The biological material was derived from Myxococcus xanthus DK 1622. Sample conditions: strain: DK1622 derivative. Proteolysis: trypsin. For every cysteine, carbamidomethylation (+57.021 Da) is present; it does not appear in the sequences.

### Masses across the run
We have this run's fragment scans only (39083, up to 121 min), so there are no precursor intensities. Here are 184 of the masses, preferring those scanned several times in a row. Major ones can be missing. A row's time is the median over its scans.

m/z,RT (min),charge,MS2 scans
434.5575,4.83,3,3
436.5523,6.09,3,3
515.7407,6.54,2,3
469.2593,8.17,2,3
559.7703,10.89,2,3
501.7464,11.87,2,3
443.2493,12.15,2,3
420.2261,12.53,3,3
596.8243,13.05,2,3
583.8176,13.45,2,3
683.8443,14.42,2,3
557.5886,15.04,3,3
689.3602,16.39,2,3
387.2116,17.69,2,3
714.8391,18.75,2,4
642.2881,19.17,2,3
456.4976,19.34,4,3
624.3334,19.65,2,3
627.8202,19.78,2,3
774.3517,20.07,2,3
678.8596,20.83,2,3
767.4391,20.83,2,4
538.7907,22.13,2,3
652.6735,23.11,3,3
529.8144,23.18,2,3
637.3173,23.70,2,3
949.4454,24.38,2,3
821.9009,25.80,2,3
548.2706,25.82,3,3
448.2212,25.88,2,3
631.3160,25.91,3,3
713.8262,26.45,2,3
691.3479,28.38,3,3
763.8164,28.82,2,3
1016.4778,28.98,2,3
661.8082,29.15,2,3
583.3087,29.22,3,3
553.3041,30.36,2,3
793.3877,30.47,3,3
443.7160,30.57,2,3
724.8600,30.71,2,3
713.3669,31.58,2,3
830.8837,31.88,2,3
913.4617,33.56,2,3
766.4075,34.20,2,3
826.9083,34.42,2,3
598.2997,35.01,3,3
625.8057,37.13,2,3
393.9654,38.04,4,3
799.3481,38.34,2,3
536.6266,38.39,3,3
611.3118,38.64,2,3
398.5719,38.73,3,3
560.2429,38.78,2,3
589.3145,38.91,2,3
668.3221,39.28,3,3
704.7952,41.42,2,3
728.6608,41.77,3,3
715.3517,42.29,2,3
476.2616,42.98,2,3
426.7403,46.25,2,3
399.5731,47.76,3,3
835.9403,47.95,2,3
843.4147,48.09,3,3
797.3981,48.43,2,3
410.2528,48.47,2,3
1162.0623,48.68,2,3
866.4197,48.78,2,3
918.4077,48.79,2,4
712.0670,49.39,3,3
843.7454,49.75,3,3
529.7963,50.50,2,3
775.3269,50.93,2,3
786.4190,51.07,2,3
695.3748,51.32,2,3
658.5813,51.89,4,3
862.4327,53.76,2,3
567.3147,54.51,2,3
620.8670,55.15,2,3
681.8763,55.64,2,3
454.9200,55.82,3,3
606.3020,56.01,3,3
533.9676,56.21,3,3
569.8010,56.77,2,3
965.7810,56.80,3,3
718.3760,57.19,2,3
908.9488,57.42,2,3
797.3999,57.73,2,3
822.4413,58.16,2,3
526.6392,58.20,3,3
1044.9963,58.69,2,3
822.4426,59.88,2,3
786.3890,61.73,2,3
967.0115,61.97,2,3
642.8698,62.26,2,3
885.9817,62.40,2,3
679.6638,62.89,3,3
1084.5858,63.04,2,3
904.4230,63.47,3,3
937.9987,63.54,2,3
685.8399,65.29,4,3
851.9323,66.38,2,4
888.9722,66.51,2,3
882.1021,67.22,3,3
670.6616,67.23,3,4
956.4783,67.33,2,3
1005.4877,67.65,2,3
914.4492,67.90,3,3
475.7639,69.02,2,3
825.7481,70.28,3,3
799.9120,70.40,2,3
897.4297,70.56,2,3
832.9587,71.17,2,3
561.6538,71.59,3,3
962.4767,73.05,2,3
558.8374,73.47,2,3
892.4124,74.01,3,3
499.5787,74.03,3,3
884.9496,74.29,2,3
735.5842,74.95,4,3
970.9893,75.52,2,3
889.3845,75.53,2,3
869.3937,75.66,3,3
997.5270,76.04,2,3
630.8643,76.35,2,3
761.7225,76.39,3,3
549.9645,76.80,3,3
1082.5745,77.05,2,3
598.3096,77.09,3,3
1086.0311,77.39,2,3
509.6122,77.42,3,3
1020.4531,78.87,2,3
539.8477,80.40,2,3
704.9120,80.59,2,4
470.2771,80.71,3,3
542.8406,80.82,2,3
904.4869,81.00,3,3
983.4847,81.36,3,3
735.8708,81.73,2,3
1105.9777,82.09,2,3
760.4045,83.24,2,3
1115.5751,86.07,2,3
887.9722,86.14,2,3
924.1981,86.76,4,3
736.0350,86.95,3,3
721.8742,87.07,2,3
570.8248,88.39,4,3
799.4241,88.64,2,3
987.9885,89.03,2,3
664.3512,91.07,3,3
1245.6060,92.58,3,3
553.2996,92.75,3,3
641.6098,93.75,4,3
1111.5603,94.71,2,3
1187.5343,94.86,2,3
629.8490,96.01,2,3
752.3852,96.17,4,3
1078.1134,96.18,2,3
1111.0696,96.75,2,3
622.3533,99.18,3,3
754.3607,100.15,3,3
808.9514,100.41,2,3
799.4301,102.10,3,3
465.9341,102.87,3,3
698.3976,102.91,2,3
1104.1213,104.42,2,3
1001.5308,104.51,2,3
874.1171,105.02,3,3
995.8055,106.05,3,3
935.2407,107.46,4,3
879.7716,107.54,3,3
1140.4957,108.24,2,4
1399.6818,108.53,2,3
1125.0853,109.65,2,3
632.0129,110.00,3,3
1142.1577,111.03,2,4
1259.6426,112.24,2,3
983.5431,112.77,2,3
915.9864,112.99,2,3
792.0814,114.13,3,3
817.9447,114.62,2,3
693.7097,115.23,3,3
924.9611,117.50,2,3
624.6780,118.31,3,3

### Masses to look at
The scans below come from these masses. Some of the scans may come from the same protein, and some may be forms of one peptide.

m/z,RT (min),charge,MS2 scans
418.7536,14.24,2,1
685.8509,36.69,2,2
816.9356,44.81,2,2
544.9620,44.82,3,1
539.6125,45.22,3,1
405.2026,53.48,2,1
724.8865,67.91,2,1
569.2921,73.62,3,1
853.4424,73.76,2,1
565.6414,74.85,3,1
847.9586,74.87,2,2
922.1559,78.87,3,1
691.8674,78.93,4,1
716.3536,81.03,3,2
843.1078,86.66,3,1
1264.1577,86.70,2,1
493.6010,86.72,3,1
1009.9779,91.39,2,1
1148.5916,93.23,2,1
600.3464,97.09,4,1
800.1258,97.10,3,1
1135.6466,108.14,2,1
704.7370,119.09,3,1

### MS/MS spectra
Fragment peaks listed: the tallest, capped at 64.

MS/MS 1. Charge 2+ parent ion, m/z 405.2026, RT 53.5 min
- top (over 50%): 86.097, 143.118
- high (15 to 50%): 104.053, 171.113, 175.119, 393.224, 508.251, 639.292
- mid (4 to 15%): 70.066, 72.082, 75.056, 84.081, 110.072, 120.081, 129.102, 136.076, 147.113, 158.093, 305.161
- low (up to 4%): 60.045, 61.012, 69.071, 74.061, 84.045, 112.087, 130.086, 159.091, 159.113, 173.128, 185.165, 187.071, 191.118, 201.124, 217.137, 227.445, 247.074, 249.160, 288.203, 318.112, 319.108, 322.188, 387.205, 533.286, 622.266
Fragment ions:
175.119  y1
322.188  y2
393.224  y3
508.251  y4
639.292  y5
171.113  b2
158.093  y1-NH3
305.161  y2-NH3
622.266  y5-NH3
143.118  a2
187.071  internal DA
247.074  internal MD
318.112  internal MDA
86.097  immonium L/I
104.053  immonium M
112.087  immonium R-NH3
120.081  immonium F
Putative peptide: GIMDAFR
Match confidence: 0.99
Next best: none close

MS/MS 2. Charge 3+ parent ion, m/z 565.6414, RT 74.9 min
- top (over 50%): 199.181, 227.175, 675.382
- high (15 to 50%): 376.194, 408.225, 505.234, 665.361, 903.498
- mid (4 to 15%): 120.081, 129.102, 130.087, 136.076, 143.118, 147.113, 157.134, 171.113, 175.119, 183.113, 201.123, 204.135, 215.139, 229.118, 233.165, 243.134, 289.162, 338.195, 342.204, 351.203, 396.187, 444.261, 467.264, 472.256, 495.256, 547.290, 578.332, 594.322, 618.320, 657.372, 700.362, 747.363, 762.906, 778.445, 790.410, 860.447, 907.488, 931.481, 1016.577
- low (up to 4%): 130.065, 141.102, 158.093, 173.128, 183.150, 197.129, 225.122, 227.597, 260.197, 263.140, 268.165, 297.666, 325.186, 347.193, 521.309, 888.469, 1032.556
Fragment ions:
175.119  y1
289.162  y3
376.194  y4
505.234  y5
618.320  y6
747.363  y7
860.447  y8
931.481  y9
762.906  y15++
171.113  b2
268.165  b3
665.361  b7
158.093  y1-NH3
143.118  a2
396.187  internal PPSN
495.256  internal PPSNV
594.322  internal PPSNVV
Putative peptide: GLPPSNVVALELESGGR
Match confidence: 0.99
Next best: none close

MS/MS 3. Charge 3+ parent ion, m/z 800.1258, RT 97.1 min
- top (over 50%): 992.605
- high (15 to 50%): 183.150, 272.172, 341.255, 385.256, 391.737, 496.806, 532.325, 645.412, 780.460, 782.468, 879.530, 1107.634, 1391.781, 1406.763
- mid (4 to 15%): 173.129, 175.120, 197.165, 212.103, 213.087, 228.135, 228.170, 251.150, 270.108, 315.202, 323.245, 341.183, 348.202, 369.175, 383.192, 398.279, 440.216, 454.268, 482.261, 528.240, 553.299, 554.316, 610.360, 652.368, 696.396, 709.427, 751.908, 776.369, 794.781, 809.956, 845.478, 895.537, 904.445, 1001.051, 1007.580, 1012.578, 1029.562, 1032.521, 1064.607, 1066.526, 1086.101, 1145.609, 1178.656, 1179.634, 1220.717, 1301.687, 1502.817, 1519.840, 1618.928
Fragment ions:
175.120  y1
272.172  y2
385.256  y3
532.325  y4
645.412  y5
782.468  y6
391.737  y6++
992.605  y8
496.806  y8++
1107.634  y9
554.316  y9++
1220.717  y10
1391.781  y12
696.396  y12++
1519.840  y13
809.956  y14++
845.478  y15++
1001.051  y18++
1029.562  y19++
1086.101  y20++
228.170  b2
341.255  b3
398.279  b4
610.360  b6
709.427  b7
780.460  b8
879.530  b9
1007.580  b10
1064.607  b11
1178.656  b12
1406.763  b14
1502.817  y13-NH3
751.908  y13-NH3++
323.245  b3-H2O
213.087  internal PD
228.135  internal VQ
251.150  internal LH
270.108  internal GPD
348.202  internal PLH
369.175  internal GPDV
383.192  internal LGPD
440.216  internal NLDP
482.261  internal PDVAV
Putative peptide: KVLGPDVAVQGNLDPLHLFLPR
Match confidence: 0.99
Next best: none close

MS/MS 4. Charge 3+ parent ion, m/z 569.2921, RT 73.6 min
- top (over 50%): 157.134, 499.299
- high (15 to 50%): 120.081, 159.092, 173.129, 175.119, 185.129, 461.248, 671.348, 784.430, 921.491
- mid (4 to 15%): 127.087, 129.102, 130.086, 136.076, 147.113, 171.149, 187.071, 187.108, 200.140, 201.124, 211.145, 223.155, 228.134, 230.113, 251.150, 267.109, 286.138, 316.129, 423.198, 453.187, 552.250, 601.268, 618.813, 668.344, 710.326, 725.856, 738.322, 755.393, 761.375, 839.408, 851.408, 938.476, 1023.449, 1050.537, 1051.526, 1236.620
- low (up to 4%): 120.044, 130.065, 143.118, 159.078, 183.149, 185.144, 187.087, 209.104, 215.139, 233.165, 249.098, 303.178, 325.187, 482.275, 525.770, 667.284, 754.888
Fragment ions:
175.119  y1
303.178  y2
499.299  y4
671.348  y6
784.430  y7
921.491  y8
461.248  y8++
1050.537  y9
525.770  y9++
1236.620  y10
618.813  y10++
668.344  y11++
725.856  y12++
761.375  y13++
185.129  b2
482.275  y4-NH3
157.134  a2
159.078  internal AD-CO
187.071  internal AD
200.140  internal VQ-CO
223.155  internal HL-CO
228.134  internal VQ
249.098  internal EH-H2O
251.150  internal HL
267.109  internal EH
286.138  internal ADV
316.129  internal WE
325.187  internal PVQ
423.198  internal HLGD
453.187  internal WEH
159.092  immonium W
Putative peptide: ALADVWEHLGDPVQR
Match confidence: 0.99
Next best: none close

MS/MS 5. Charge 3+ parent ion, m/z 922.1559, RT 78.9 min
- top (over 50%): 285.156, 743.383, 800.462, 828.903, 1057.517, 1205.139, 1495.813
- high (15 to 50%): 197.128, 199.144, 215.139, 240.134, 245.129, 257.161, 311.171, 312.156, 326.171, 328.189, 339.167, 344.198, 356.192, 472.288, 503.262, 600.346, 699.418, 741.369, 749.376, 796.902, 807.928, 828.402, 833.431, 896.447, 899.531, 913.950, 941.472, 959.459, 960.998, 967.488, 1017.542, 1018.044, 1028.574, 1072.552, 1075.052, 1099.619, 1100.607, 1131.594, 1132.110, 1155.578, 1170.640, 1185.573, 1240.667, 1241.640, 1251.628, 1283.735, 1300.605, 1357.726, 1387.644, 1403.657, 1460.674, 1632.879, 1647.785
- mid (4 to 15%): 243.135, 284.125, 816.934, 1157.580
Fragment ions:
472.288  y4
600.346  y5
699.418  y6
800.462  y7
899.531  y8
1028.574  y9
1099.619  y10
1170.640  y11
1283.735  y12
1495.813  y14
1632.879  y15
816.934  y15++
960.998  y17++
1017.542  y18++
1075.052  y19++
1131.594  y20++
1205.139  y21++
1240.667  y22++
285.156  b3
356.192  b4
503.262  b5
741.369  b13++
833.431  b15++
807.928  y15-H2O++
339.167  b4-NH3
1251.628  b11-H2O
257.161  a3
197.128  internal PV
326.171  internal PDL
1018.044  y18++ isotope
Putative peptide: GNIAFLDLCKHPDLAAEVTVQPVTR
Match confidence: 0.99
Next best: none close

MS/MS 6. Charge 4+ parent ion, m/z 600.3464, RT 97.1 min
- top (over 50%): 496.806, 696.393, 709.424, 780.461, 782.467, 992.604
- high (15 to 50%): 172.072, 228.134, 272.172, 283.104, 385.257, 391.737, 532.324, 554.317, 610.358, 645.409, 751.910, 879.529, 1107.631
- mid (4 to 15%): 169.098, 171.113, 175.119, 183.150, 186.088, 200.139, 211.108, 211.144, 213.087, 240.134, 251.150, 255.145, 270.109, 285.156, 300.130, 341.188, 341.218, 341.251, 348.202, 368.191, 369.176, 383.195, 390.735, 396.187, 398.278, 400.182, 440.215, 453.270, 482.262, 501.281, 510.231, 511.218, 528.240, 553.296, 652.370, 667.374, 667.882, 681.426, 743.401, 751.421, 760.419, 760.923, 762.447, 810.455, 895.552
The same neutral mass as scan 3, at another charge and at about the same time. The peaks in common include that scan's y5, y6, y6++, y8, y8++, y9, y9++ and y12++.
Fragment ions:
175.119  y1
272.172  y2
385.257  y3
532.324  y4
645.409  y5
782.467  y6
391.737  y6++
895.552  y7
992.604  y8
496.806  y8++
1107.631  y9
554.317  y9++
667.882  y11++
696.393  y12++
760.419  y13++
341.251  b3
398.278  b4
610.358  b6
709.424  b7
780.461  b8
390.735  b8++
879.529  b9
255.145  y2-NH3
751.421  y13-H2O++
751.910  y13-NH3++
211.144  b2-NH3
762.447  b8-H2O
743.401  b15-H2O++
681.426  a7
171.113  internal LG
172.072  internal GN
186.088  internal QG
200.139  internal VQ-CO
213.087  internal PD
228.134  internal VQ
251.150  internal LH
270.109  internal GPD
285.156  internal VQG
300.130  internal QGN
348.202  internal PLH
369.176  internal GPDV
383.195  internal LGPD
400.182  internal GNLD
440.215  internal NLDP
482.262  internal PDVAV
760.923  y13++ isotope
Putative peptide: KVLGPDVAVQGNLDPLHLFLPR
Match confidence: 0.99
Next best: none close

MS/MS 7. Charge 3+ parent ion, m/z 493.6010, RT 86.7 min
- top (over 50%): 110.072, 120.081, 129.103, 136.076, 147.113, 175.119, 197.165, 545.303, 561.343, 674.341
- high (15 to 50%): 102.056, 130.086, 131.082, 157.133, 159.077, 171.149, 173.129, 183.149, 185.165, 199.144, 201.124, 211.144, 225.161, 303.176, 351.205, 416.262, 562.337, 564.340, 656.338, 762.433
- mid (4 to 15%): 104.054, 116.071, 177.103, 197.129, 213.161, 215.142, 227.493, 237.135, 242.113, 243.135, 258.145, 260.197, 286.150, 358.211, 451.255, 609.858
Fragment ions:
175.119  y1
303.176  y2
416.262  y3
545.303  y4
674.341  y5
159.077  b2
286.150  y2-NH3
656.338  y5-H2O
242.113  b3-H2O
131.082  a2
102.056  immonium E
136.076  immonium Y
Putative peptide: GTTVLGYLEEIQR
Match confidence: 0.99
Next best: none close

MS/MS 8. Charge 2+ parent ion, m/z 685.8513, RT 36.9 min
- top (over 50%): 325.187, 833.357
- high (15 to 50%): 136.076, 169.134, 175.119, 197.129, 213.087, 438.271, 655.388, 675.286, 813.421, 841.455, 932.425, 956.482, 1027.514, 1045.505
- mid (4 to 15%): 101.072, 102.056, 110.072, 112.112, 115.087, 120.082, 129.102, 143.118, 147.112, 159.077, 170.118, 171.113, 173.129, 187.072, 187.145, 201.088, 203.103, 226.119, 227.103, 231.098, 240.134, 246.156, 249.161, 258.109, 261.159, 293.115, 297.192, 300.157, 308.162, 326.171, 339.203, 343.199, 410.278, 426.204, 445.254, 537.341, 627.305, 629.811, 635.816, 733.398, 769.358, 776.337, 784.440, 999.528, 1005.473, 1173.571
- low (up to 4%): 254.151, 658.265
Fragment ions:
175.119  y1
246.156  y2
445.254  y4
655.388  y6
784.440  y7
841.455  y8
956.482  y9
1027.514  y10
231.098  b2
213.087  b2-H2O
326.171  b3-H2O
102.056  a1
203.103  a2
300.157  internal LAD
101.072  immonium Q
Putative peptide: ETLADGEPLAQAR
Match confidence: 0.99
Next best: none close

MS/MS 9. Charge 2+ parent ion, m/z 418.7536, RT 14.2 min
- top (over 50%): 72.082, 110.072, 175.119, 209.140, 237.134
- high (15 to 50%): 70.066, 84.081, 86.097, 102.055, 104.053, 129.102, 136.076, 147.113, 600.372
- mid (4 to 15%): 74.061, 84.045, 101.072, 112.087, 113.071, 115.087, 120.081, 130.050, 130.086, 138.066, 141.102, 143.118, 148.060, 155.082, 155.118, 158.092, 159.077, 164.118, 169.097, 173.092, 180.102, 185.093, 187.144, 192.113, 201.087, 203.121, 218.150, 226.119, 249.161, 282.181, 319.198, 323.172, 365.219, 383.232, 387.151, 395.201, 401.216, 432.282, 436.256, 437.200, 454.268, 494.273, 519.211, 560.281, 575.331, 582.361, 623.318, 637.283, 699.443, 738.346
Fragment ions:
147.113  y1
218.150  y2
319.198  y3
432.282  y4
600.372  y6
699.443  y7
237.134  b2
129.102  y1-H2O
130.086  y1-NH3
582.361  y6-H2O
209.140  a2
141.102  internal PA-CO
155.082  internal TA-H2O
169.097  internal PA
173.092  internal TA
282.181  internal PAL
383.232  internal PALT
454.268  internal PALTA
70.066  immonium P
72.082  immonium V
74.061  immonium T
84.081  immonium K-NH3
86.097  immonium L/I
110.072  immonium H
Putative peptide: HVPALTAK
Match confidence: 0.99
Next best: none close

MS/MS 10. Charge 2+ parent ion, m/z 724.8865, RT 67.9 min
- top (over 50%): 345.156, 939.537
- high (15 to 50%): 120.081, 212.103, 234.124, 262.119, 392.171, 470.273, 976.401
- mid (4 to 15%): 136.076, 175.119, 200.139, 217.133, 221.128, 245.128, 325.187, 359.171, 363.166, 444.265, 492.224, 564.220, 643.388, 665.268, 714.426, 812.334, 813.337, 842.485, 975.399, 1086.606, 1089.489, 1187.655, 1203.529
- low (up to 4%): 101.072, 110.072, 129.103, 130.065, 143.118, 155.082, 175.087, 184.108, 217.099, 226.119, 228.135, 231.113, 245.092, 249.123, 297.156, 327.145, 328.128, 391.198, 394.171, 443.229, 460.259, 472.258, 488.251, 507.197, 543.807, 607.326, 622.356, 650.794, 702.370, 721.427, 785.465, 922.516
Fragment ions:
175.119  y1
643.388  y6
714.426  y7
785.465  y8
842.485  y9
939.537  y10
470.273  y10++
1086.606  y11
543.807  y11++
1187.655  y12
262.119  b2
363.166  b3
922.516  y10-NH3
245.092  b2-NH3
345.156  b3-H2O
492.224  b4-H2O
234.124  a2
155.082  internal PG
200.139  internal QV-CO
221.128  internal FT-CO
226.119  internal PGA
228.135  internal QV
231.113  internal FT-H2O
249.123  internal FT
297.156  internal PGAA
101.072  immonium Q
120.081  immonium F
Putative peptide: NFTFPGAAGAQVIR
Match confidence: 0.99
Next best: none close
Probable second peptide in the scan: FPNLYFTGDGCR [z=2] - b2 245.128, b3 359.171, y3 392.171, b4 472.258, y4 507.197, y5 564.220, y6 665.268, y7 812.334, y8 975.399

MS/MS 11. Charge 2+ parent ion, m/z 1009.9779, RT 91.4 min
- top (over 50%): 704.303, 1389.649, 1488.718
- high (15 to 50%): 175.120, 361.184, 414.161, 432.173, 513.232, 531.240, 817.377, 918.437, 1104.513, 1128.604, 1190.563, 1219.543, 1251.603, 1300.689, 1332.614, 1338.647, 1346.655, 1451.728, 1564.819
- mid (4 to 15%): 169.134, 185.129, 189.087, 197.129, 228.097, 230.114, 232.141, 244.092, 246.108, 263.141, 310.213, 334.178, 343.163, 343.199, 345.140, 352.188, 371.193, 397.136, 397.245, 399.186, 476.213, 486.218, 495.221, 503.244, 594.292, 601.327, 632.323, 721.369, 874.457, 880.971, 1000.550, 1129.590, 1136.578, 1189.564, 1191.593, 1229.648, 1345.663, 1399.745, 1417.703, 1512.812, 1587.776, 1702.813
Fragment ions:
175.120  y1
232.141  y2
361.184  y3
476.213  y4
704.303  y6
918.437  y8
1104.513  y9
1219.543  y10
1389.649  y12
1488.718  y13
1587.776  y14
1702.813  y15
189.087  b2
246.108  b3
432.173  b5
531.240  b6
228.097  b3-H2O
414.161  b5-H2O
513.232  b6-H2O
503.244  a6
230.114  internal TGA
244.092  internal GAD
343.163  internal GADV
345.140  internal TGAD
371.193  internal DVVG
Putative peptide: STGADVVGLDWTLPMDEGR
Match confidence: 0.99
Next best: none close

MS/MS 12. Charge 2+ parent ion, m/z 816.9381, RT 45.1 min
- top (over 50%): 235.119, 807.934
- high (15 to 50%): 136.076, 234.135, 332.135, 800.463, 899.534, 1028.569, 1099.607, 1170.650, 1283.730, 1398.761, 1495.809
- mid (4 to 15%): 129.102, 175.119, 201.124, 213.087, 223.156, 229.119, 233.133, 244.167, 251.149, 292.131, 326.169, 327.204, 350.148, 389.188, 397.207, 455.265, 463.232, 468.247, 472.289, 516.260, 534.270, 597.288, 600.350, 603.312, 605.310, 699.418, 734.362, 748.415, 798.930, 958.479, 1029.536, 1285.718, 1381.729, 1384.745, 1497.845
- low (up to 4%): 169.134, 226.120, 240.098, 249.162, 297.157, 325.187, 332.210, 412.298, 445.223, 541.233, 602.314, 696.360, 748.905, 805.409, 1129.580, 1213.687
Relative to scan 5, this peptide measures about 1131.58 Da lighter. Recurring here: scan 5's y6, y7, y8, y9, y10, y11, y12 and y14.
Fragment ions:
175.119  y1
472.289  y4
600.350  y5
699.418  y6
800.463  y7
899.534  y8
1028.569  y9
1099.607  y10
1170.650  y11
1283.730  y12
1398.761  y13
1495.809  y14
748.415  y14++
235.119  b2
350.148  b3
463.232  b4
534.270  b5
605.310  b6
455.265  y4-NH3
1381.729  y13-NH3
332.135  b3-H2O
445.223  b4-H2O
516.260  b5-H2O
807.934  precursor-H2O++
201.124  internal VT
213.087  internal PD
226.120  internal QP
229.119  internal DL
325.187  internal VQP
326.169  internal PDL
397.207  internal PDLA
468.247  internal PDLAA
597.288  internal PDLAAE
Putative peptide: HPDLAAEVTVQPVTR
Match confidence: 0.99
Next best: none close

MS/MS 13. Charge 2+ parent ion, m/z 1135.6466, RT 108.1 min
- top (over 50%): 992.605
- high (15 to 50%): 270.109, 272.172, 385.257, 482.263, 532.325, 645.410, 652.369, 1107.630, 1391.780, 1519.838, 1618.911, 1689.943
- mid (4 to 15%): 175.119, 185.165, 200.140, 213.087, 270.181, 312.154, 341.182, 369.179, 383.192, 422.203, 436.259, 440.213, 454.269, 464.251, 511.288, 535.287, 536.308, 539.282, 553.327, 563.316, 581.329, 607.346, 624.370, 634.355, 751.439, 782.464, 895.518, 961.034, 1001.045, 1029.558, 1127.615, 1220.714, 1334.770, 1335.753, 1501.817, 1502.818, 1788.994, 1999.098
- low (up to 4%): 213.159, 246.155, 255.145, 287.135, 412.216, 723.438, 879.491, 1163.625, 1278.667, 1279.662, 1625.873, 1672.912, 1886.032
Against scan 3, the neutral mass is about 128.08 Da lighter. Shared peaks include scan 3's y6, y8, y9, y10, y12, y13, y18++ and y19++. Shifted by that mass: that scan's b8 to 652.369 (b7 here), b9 to 751.439 (b8 here), b10 to 879.491 (b9 here), b14 to 1278.667 (b13 here).
Fragment ions:
175.119  y1
272.172  y2
385.257  y3
532.325  y4
645.410  y5
782.464  y6
992.605  y8
1107.630  y9
1220.714  y10
1334.770  y11
1391.780  y12
1519.838  y13
1618.911  y14
1689.943  y15
1788.994  y16
1001.045  y18++
1029.558  y19++
213.159  b2
270.181  b3
482.263  b5
581.329  b6
652.369  b7
751.439  b8
879.491  b9
1278.667  b13
1625.873  b16
1886.032  b18
1999.098  b19
255.145  y2-NH3
1501.817  y13-H2O
1502.818  y13-NH3
1672.912  y15-NH3
464.251  b5-H2O
563.316  b6-H2O
634.355  b7-H2O
185.165  a2
454.269  a5
624.370  a7
723.438  a8
213.087  internal PD
270.109  internal GPD
312.154  internal PDV
369.179  internal GPDV
383.192  internal LGPD
440.213  internal NLDP
1279.662  b13 isotope
Putative peptide: VLGPDVAVQGNLDPLHLFLPR
Match confidence: 0.90
Next best: none close

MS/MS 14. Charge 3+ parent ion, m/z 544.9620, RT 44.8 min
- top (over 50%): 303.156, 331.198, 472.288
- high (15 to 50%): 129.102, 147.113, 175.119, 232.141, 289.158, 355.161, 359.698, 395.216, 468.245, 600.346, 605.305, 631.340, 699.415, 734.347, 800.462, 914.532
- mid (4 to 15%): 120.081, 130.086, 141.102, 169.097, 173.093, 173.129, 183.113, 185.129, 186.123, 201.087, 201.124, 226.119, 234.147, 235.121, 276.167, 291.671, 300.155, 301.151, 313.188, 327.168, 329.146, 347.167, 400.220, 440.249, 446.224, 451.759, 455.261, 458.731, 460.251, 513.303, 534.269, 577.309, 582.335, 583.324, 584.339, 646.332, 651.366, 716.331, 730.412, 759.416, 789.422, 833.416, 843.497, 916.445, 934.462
The same neutral mass as scan 12, at another charge and at about the same time. Recurring here: that scan's b2, b5, b6, y1, y4, y5, y6 and y7.
Fragment ions:
175.119  y1
276.167  y2
472.288  y4
600.346  y5
699.415  y6
800.462  y7
235.121  b2
534.269  b5
605.305  b6
303.156  b6++
734.347  b7
833.416  b8
934.462  b9
455.261  y4-NH3
582.335  y5-H2O
583.324  y5-NH3
291.671  y5-H2O++
577.309  y11-NH3++
716.331  b7-H2O
916.445  b9-H2O
458.731  b9-H2O++
300.155  internal DLA
468.245  internal PDLAA
Putative peptide: HPDLAAEVTVQPVTR
Match confidence: 0.99
Next best: none close
Probable second peptide in the scan: AEQIWLDGR [z=2] - b2 201.087, y2 232.141, b3 329.146, y3 347.167, y4 460.251, y5 646.332, y6 759.416

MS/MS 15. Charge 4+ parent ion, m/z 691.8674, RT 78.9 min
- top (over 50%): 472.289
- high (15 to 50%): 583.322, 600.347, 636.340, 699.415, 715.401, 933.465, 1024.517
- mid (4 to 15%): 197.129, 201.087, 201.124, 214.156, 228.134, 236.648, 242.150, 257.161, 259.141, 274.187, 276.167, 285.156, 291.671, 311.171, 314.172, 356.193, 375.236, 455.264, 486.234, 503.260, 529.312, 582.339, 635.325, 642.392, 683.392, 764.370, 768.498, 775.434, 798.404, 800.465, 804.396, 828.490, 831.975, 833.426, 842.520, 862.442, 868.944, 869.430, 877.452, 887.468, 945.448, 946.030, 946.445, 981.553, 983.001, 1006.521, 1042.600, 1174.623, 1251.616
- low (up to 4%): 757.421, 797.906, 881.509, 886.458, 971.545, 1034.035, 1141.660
Same neutral mass as scan 5, in a different charge state and at about the same time. Shared peaks include that scan's b3, b4, b5, b15++, y4, y5, y6 and y7.
Fragment ions:
276.167  y2
375.236  y3
472.289  y4
236.648  y4++
600.347  y5
699.415  y6
800.465  y7
285.156  b3
356.193  b4
503.260  b5
635.325  b11++
797.906  b14++
833.426  b15++
868.944  b16++
933.465  b17++
983.001  b18++
259.141  y2-NH3
455.264  y4-NH3
228.134  y4-NH3++
582.339  y5-H2O
583.322  y5-NH3
291.671  y5-H2O++
486.234  b5-NH3
1024.517  b19-H2O++
257.161  a3
197.129  internal PV
201.087  internal AE
201.124  internal VT
798.404  b14++ isotope
Putative peptide: GNIAFLDLCKHPDLAAEVTVQPVTR
Match confidence: 0.99
Next best: none close

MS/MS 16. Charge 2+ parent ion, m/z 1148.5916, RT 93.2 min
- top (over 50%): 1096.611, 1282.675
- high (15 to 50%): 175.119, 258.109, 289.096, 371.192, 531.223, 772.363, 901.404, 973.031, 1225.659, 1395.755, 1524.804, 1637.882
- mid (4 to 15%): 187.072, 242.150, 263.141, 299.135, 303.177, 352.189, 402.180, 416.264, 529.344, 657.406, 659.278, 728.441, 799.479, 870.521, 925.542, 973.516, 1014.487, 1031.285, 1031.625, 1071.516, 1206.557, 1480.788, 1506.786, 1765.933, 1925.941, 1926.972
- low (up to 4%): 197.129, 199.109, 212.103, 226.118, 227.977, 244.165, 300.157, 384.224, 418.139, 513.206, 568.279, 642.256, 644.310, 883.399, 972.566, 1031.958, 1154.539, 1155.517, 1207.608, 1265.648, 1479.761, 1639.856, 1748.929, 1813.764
Fragment ions:
175.119  y1
303.177  y2
416.264  y3
529.344  y4
657.406  y5
728.441  y6
799.479  y7
870.521  y8
1096.611  y10
1225.659  y11
1282.675  y12
1395.755  y13
1524.804  y14
1637.882  y15
1765.933  y16
187.072  b2
258.109  b3
371.192  b4
531.223  b5
659.278  b6
772.363  b7
901.404  b8
1014.487  b9
1071.516  b10
1265.648  y12-NH3
1506.786  y14-H2O
1748.929  y16-NH3
513.206  b5-H2O
642.256  b6-NH3
883.399  b8-H2O
242.150  internal QL
289.096  internal CQ
300.157  internal ELG
384.224  internal AAQL
402.180  internal LCQ
Putative peptide: DAALCQLELGEPEAAAQLLQR
Match confidence: 0.90
Next best: none close

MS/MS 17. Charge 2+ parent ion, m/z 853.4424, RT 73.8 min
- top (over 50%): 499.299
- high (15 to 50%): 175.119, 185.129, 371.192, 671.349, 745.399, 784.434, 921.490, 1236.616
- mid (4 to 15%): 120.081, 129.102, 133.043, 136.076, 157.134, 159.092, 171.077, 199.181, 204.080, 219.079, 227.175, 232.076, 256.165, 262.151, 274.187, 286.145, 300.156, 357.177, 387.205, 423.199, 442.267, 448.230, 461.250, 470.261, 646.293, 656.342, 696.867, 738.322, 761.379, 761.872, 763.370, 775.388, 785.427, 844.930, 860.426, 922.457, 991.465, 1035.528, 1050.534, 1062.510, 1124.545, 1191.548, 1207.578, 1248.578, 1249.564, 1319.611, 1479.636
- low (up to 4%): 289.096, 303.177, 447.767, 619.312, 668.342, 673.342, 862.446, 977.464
Same neutral mass as scan 4, in a different charge state and at about the same time. Shared peaks include that scan's y6, y7, y8, y8++, y9, y10, y11++ and y13++.
Fragment ions:
175.119  y1
303.177  y2
499.299  y4
671.349  y6
784.434  y7
921.490  y8
461.250  y8++
1050.534  y9
1236.616  y10
668.342  y11++
761.379  y13++
185.129  b2
256.165  b3
371.192  b4
470.261  b5
656.342  b6
1035.528  b9
1207.578  b11
157.134  a2
442.267  a5
844.930  precursor-NH3++
300.156  internal LAD
423.199  internal HLGD
159.092  immonium W
Putative peptide: ALADVWEHLGDPVQR
Match confidence: 0.90
Next best: none close
Probable second peptide in the scan: ILCAGEAMDPSLWSR [z=2] - b2 227.175, y2 262.151, b3 387.205, y3 448.230, y6 745.399, y7 860.426, y8 991.465, y9 1062.510, y10 1191.548, y11 1248.578, y12 1319.611, y13 1479.636

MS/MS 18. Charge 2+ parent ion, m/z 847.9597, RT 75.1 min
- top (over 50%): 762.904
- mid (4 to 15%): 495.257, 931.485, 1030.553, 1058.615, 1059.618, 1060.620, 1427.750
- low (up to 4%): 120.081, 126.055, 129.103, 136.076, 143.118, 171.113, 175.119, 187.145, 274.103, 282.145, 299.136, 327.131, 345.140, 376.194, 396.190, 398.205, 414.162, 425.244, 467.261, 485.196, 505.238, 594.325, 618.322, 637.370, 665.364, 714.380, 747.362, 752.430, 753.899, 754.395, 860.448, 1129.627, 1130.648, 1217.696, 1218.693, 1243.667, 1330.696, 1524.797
The same neutral mass as scan 2, in a different charge state and at about the same time. Shared peaks include scan 2's y1, y4, y5, y6, y7, y8, y9 and y15++.
Fragment ions:
175.119  y1
376.194  y4
505.238  y5
618.322  y6
747.362  y7
860.448  y8
931.485  y9
1030.553  y10
1129.627  y11
1243.667  y12
1330.696  y13
1427.750  y14
714.380  y14++
1524.797  y15
762.904  y15++
171.113  b2
665.364  b7
753.899  y15-H2O++
754.395  y15-NH3++
143.118  a2
637.370  a7
274.103  internal ESG
282.145  internal PPS
299.136  internal PSN
396.190  internal PPSN
398.205  internal PSNV
495.257  internal PPSNV
594.325  internal PPSNVV
Putative peptide: GLPPSNVVALELESGGR
Match confidence: 0.99
Next best: none close

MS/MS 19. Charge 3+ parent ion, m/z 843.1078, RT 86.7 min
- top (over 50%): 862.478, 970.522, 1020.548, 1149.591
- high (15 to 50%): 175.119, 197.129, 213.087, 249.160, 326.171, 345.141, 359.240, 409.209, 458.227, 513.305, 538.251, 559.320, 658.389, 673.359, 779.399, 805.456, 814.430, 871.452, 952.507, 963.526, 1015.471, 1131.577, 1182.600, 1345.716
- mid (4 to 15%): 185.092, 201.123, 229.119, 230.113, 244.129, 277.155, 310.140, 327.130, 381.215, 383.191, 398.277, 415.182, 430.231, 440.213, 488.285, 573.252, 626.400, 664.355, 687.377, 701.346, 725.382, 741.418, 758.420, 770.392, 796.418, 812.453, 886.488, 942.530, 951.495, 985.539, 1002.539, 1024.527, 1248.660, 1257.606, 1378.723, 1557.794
Fragment ions:
175.119  y1
359.240  y3
488.285  y4
559.320  y5
658.389  y6
805.456  y7
862.478  y8
963.526  y9
1020.548  y10
1149.591  y11
1248.660  y12
1345.716  y13
673.359  y13++
1557.794  y15
779.399  y15++
230.113  b3
345.141  b4
458.227  b5
573.252  b6
701.346  b7
814.430  b8
871.452  b9
970.522  b10
1182.600  b12
1378.723  b14
1002.539  y10-H2O
1131.577  y11-H2O
664.355  y13-H2O++
770.392  y15-H2O++
327.130  b4-H2O
440.213  b5-H2O
796.418  b8-H2O
952.507  b10-H2O
430.231  a5
942.530  a10
185.092  internal PD-CO
197.129  internal VP
201.123  internal DI-CO
213.087  internal PD
229.119  internal DI
244.129  internal DK
310.140  internal PDP
326.171  internal PVE
383.191  internal PVEG
398.277  internal KLGV
409.209  internal VPDP
415.182  internal ADID
538.251  internal PDPVE
Putative peptide: SAADIDKLGVPDPVEGTGFVAEAIR
Match confidence: 0.99
Next best: none close

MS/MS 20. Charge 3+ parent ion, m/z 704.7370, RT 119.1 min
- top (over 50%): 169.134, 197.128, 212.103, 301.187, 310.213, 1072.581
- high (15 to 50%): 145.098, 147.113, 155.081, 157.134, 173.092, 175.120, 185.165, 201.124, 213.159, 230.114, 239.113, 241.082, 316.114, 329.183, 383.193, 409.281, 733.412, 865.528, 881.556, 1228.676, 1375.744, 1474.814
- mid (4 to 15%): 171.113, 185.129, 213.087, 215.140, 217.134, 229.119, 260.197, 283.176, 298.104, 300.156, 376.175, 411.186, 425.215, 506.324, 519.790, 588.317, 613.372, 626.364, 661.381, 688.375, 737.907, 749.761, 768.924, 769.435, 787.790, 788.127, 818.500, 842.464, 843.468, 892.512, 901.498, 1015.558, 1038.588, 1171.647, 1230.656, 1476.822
Fragment ions:
147.113  y1
260.197  y2
1015.558  y9
1072.581  y10
1171.647  y11
1375.744  y13
688.375  y13++
1474.814  y14
737.907  y14++
892.512  y17++
173.092  b2
230.114  b3
329.183  b4
1228.676  b13
155.081  b2-H2O
212.103  b3-H2O
145.098  a2
301.187  a4
310.213  internal PVI
409.281  internal VPVI
425.215  internal SSHL
613.372  internal PVIVFG
Putative peptide: ATGVPVIVFGVGMSSHLSLLK
Match confidence: 0.99
Next best: none close

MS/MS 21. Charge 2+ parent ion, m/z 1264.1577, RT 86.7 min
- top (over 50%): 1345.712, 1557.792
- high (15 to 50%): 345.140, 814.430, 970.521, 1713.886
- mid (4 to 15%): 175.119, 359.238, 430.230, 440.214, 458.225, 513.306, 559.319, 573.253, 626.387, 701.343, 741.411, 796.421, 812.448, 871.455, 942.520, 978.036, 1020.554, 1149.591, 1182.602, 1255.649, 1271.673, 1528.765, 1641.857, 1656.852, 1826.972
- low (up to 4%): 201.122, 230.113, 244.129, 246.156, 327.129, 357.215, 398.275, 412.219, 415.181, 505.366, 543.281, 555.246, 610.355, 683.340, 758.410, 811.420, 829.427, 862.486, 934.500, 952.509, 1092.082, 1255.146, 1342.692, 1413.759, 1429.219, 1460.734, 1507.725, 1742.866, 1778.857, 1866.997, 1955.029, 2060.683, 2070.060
Same neutral mass as scan 19, in a different charge state and at about the same time. The peaks in common include that scan's y1, y3, y5, y8, y10, y11, y13 and y15.
Fragment ions:
175.119  y1
359.238  y3
559.319  y5
862.486  y8
1020.554  y10
1149.591  y11
1345.712  y13
1460.734  y14
1557.792  y15
1656.852  y16
1713.886  y17
1826.972  y18
1955.029  y19
978.036  y19++
2070.060  y20
1092.082  y21++
230.113  b3
345.140  b4
458.225  b5
573.253  b6
701.343  b7
814.430  b8
871.455  b9
970.521  b10
1182.602  b12
327.129  b4-H2O
440.214  b5-H2O
555.246  b6-H2O
683.340  b7-H2O
796.421  b8-H2O
952.509  b10-H2O
430.230  a5
942.520  a10
1255.146  precursor-H2O++
1255.649  precursor-NH3++
244.129  internal DK
357.215  internal IDK
398.275  internal KLGV
415.181  internal ADID
Putative peptide: SAADIDKLGVPDPVEGTGFVAEAIR
Match confidence: 0.99
Next best: none close

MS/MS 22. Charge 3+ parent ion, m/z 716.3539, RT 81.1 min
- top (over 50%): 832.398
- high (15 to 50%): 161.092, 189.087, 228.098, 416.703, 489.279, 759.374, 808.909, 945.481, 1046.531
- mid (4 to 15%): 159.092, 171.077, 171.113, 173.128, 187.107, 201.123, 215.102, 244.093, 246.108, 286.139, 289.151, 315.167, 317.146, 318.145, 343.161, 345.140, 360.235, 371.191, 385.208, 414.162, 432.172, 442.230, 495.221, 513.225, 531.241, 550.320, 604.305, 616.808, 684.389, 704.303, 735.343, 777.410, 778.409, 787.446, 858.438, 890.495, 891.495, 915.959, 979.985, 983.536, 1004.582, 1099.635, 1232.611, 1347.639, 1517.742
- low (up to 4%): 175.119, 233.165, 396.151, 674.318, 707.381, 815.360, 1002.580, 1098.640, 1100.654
Compared with scan 11, the neutral mass is about 128.10 Da heavier. Shared peaks include scan 11's b2, b3, b5 and b6. Moved by the same mass: that scan's y2 to 360.235 (y3 here), y3 to 489.279 (y4 here), y4 to 604.305 (y5 here), y6 to 832.398 (y7 here), y8 to 1046.531 (y9 here).
Fragment ions:
360.235  y3
489.279  y4
604.305  y5
735.343  y6
832.398  y7
416.703  y7++
945.481  y8
1046.531  y9
1232.611  y10
616.808  y10++
1347.639  y11
674.318  y11++
1517.742  y13
759.374  y13++
808.909  y14++
858.438  y15++
915.959  y16++
979.985  y18++
189.087  b2
246.108  b3
317.146  b4
432.172  b5
531.241  b6
171.077  b2-H2O
228.098  b3-H2O
414.162  b5-H2O
513.225  b6-H2O
161.092  a2
289.151  a4
171.113  internal GL
187.107  internal DV-CO
215.102  internal DV
244.093  internal GAD
286.139  internal ADV
343.161  internal GADV
345.140  internal TGAD
371.191  internal DVVG
385.208  internal ADVV
159.092  immonium W
Putative peptide: STGADVVGLDWTLPMDEGRK
Match confidence: 0.99
Next best: none close

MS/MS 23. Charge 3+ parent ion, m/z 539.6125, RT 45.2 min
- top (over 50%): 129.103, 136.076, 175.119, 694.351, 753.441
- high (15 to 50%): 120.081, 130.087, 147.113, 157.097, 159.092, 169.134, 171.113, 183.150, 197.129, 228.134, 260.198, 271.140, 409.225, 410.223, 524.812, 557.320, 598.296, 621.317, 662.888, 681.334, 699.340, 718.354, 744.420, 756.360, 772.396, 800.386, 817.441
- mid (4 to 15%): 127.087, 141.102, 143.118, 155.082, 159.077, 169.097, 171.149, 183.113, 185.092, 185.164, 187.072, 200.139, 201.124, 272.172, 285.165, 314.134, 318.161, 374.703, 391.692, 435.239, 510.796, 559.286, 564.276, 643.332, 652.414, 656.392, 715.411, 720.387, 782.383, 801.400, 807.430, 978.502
Fragment ions:
175.119  y1
435.239  y3
621.317  y4
720.387  y5
817.441  y6
409.225  y6++
285.165  b2
598.296  b5
699.340  b6
800.386  b7
557.320  y4-CH4SO
656.392  y5-CH4SO
753.441  y6-CH4SO
681.334  b6-H2O
782.383  b7-H2O
391.692  b7-H2O++
978.502  b9-H2O
772.396  a7
314.134  internal PTD
643.332  internal PVWLM[Oxidation]
159.092  immonium W
Putative peptide: RQPTDTTPVWLM[Oxidation]R
Match confidence: 0.99
Next best: none close

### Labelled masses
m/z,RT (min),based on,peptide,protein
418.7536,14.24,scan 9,HVPALTAK,Tetratricopeptide repeat protein (Q1D7F6)
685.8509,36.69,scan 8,ETLADGEPLAQAR,Phosphoglucomutase/phosphomannomutase (Q1D0G8)
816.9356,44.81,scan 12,HPDLAAEVTVQPVTR,hemE
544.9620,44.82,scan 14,HPDLAAEVTVQPVTR,hemE
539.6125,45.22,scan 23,RQPTDTTPVWLM[Oxidation]R,hemE
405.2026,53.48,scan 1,GIMDAFR,Phosphoglucomutase/phosphomannomutase (Q1D0G8)
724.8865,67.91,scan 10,NFTFPGAAGAQVIR,Phosphoglucomutase/phosphomannomutase (Q1D0G8)
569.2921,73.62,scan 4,ALADVWEHLGDPVQR,Tetratricopeptide repeat protein (Q1D7F6)
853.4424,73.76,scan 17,ALADVWEHLGDPVQR,Tetratricopeptide repeat protein (Q1D7F6)
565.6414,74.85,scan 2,GLPPSNVVALELESGGR,Phosphoglucomutase/phosphomannomutase (Q1D0G8)
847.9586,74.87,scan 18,GLPPSNVVALELESGGR,Phosphoglucomutase/phosphomannomutase (Q1D0G8)
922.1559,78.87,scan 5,GNIAFLDLCKHPDLAAEVTVQPVTR,hemE
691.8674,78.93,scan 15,GNIAFLDLCKHPDLAAEVTVQPVTR,hemE
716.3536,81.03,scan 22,STGADVVGLDWTLPMDEGRK,hemE
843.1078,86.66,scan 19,SAADIDKLGVPDPVEGTGFVAEAIR,hemE
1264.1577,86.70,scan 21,SAADIDKLGVPDPVEGTGFVAEAIR,hemE
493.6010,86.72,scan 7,GTTVLGYLEEIQR,Phosphoglucomutase/phosphomannomutase (Q1D0G8)
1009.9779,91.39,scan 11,STGADVVGLDWTLPMDEGR,hemE
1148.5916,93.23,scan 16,DAALCQLELGEPEAAAQLLQR,Tetratricopeptide repeat protein (Q1D7F6)
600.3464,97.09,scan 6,KVLGPDVAVQGNLDPLHLFLPR,hemE
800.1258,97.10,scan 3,KVLGPDVAVQGNLDPLHLFLPR,hemE
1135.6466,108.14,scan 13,VLGPDVAVQGNLDPLHLFLPR,hemE
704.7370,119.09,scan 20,ATGVPVIVFGVGMSSHLSLLK,hemE

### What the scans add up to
- Scans 1, 2, 7, 8, 10 and 18: 5 peptides of Phosphoglucomutase/phosphomannomutase (MXAN_5717, Q1D0G8). These scans cover residues 435-447, 458-478, 502-518 and 538-550 of its 575 residues.
- Scans 3, 5, 6, 11, 12, 13, 14, 15, 19, 20, 21, 22 and 23: 9 peptides of Uroporphyrinogen decarboxylase (hemE, Q1D1F0). These scans cover residues 11-23, 37-61, 99-123 and 230-291 of its 348 residues.
- Scans 4, 9, 16 and 17: 3 peptides of Tetratricopeptide repeat protein (MXAN_3218, Q1D7F6). These scans cover residues 38-45, 78-98 and 159-173 of its 188 residues.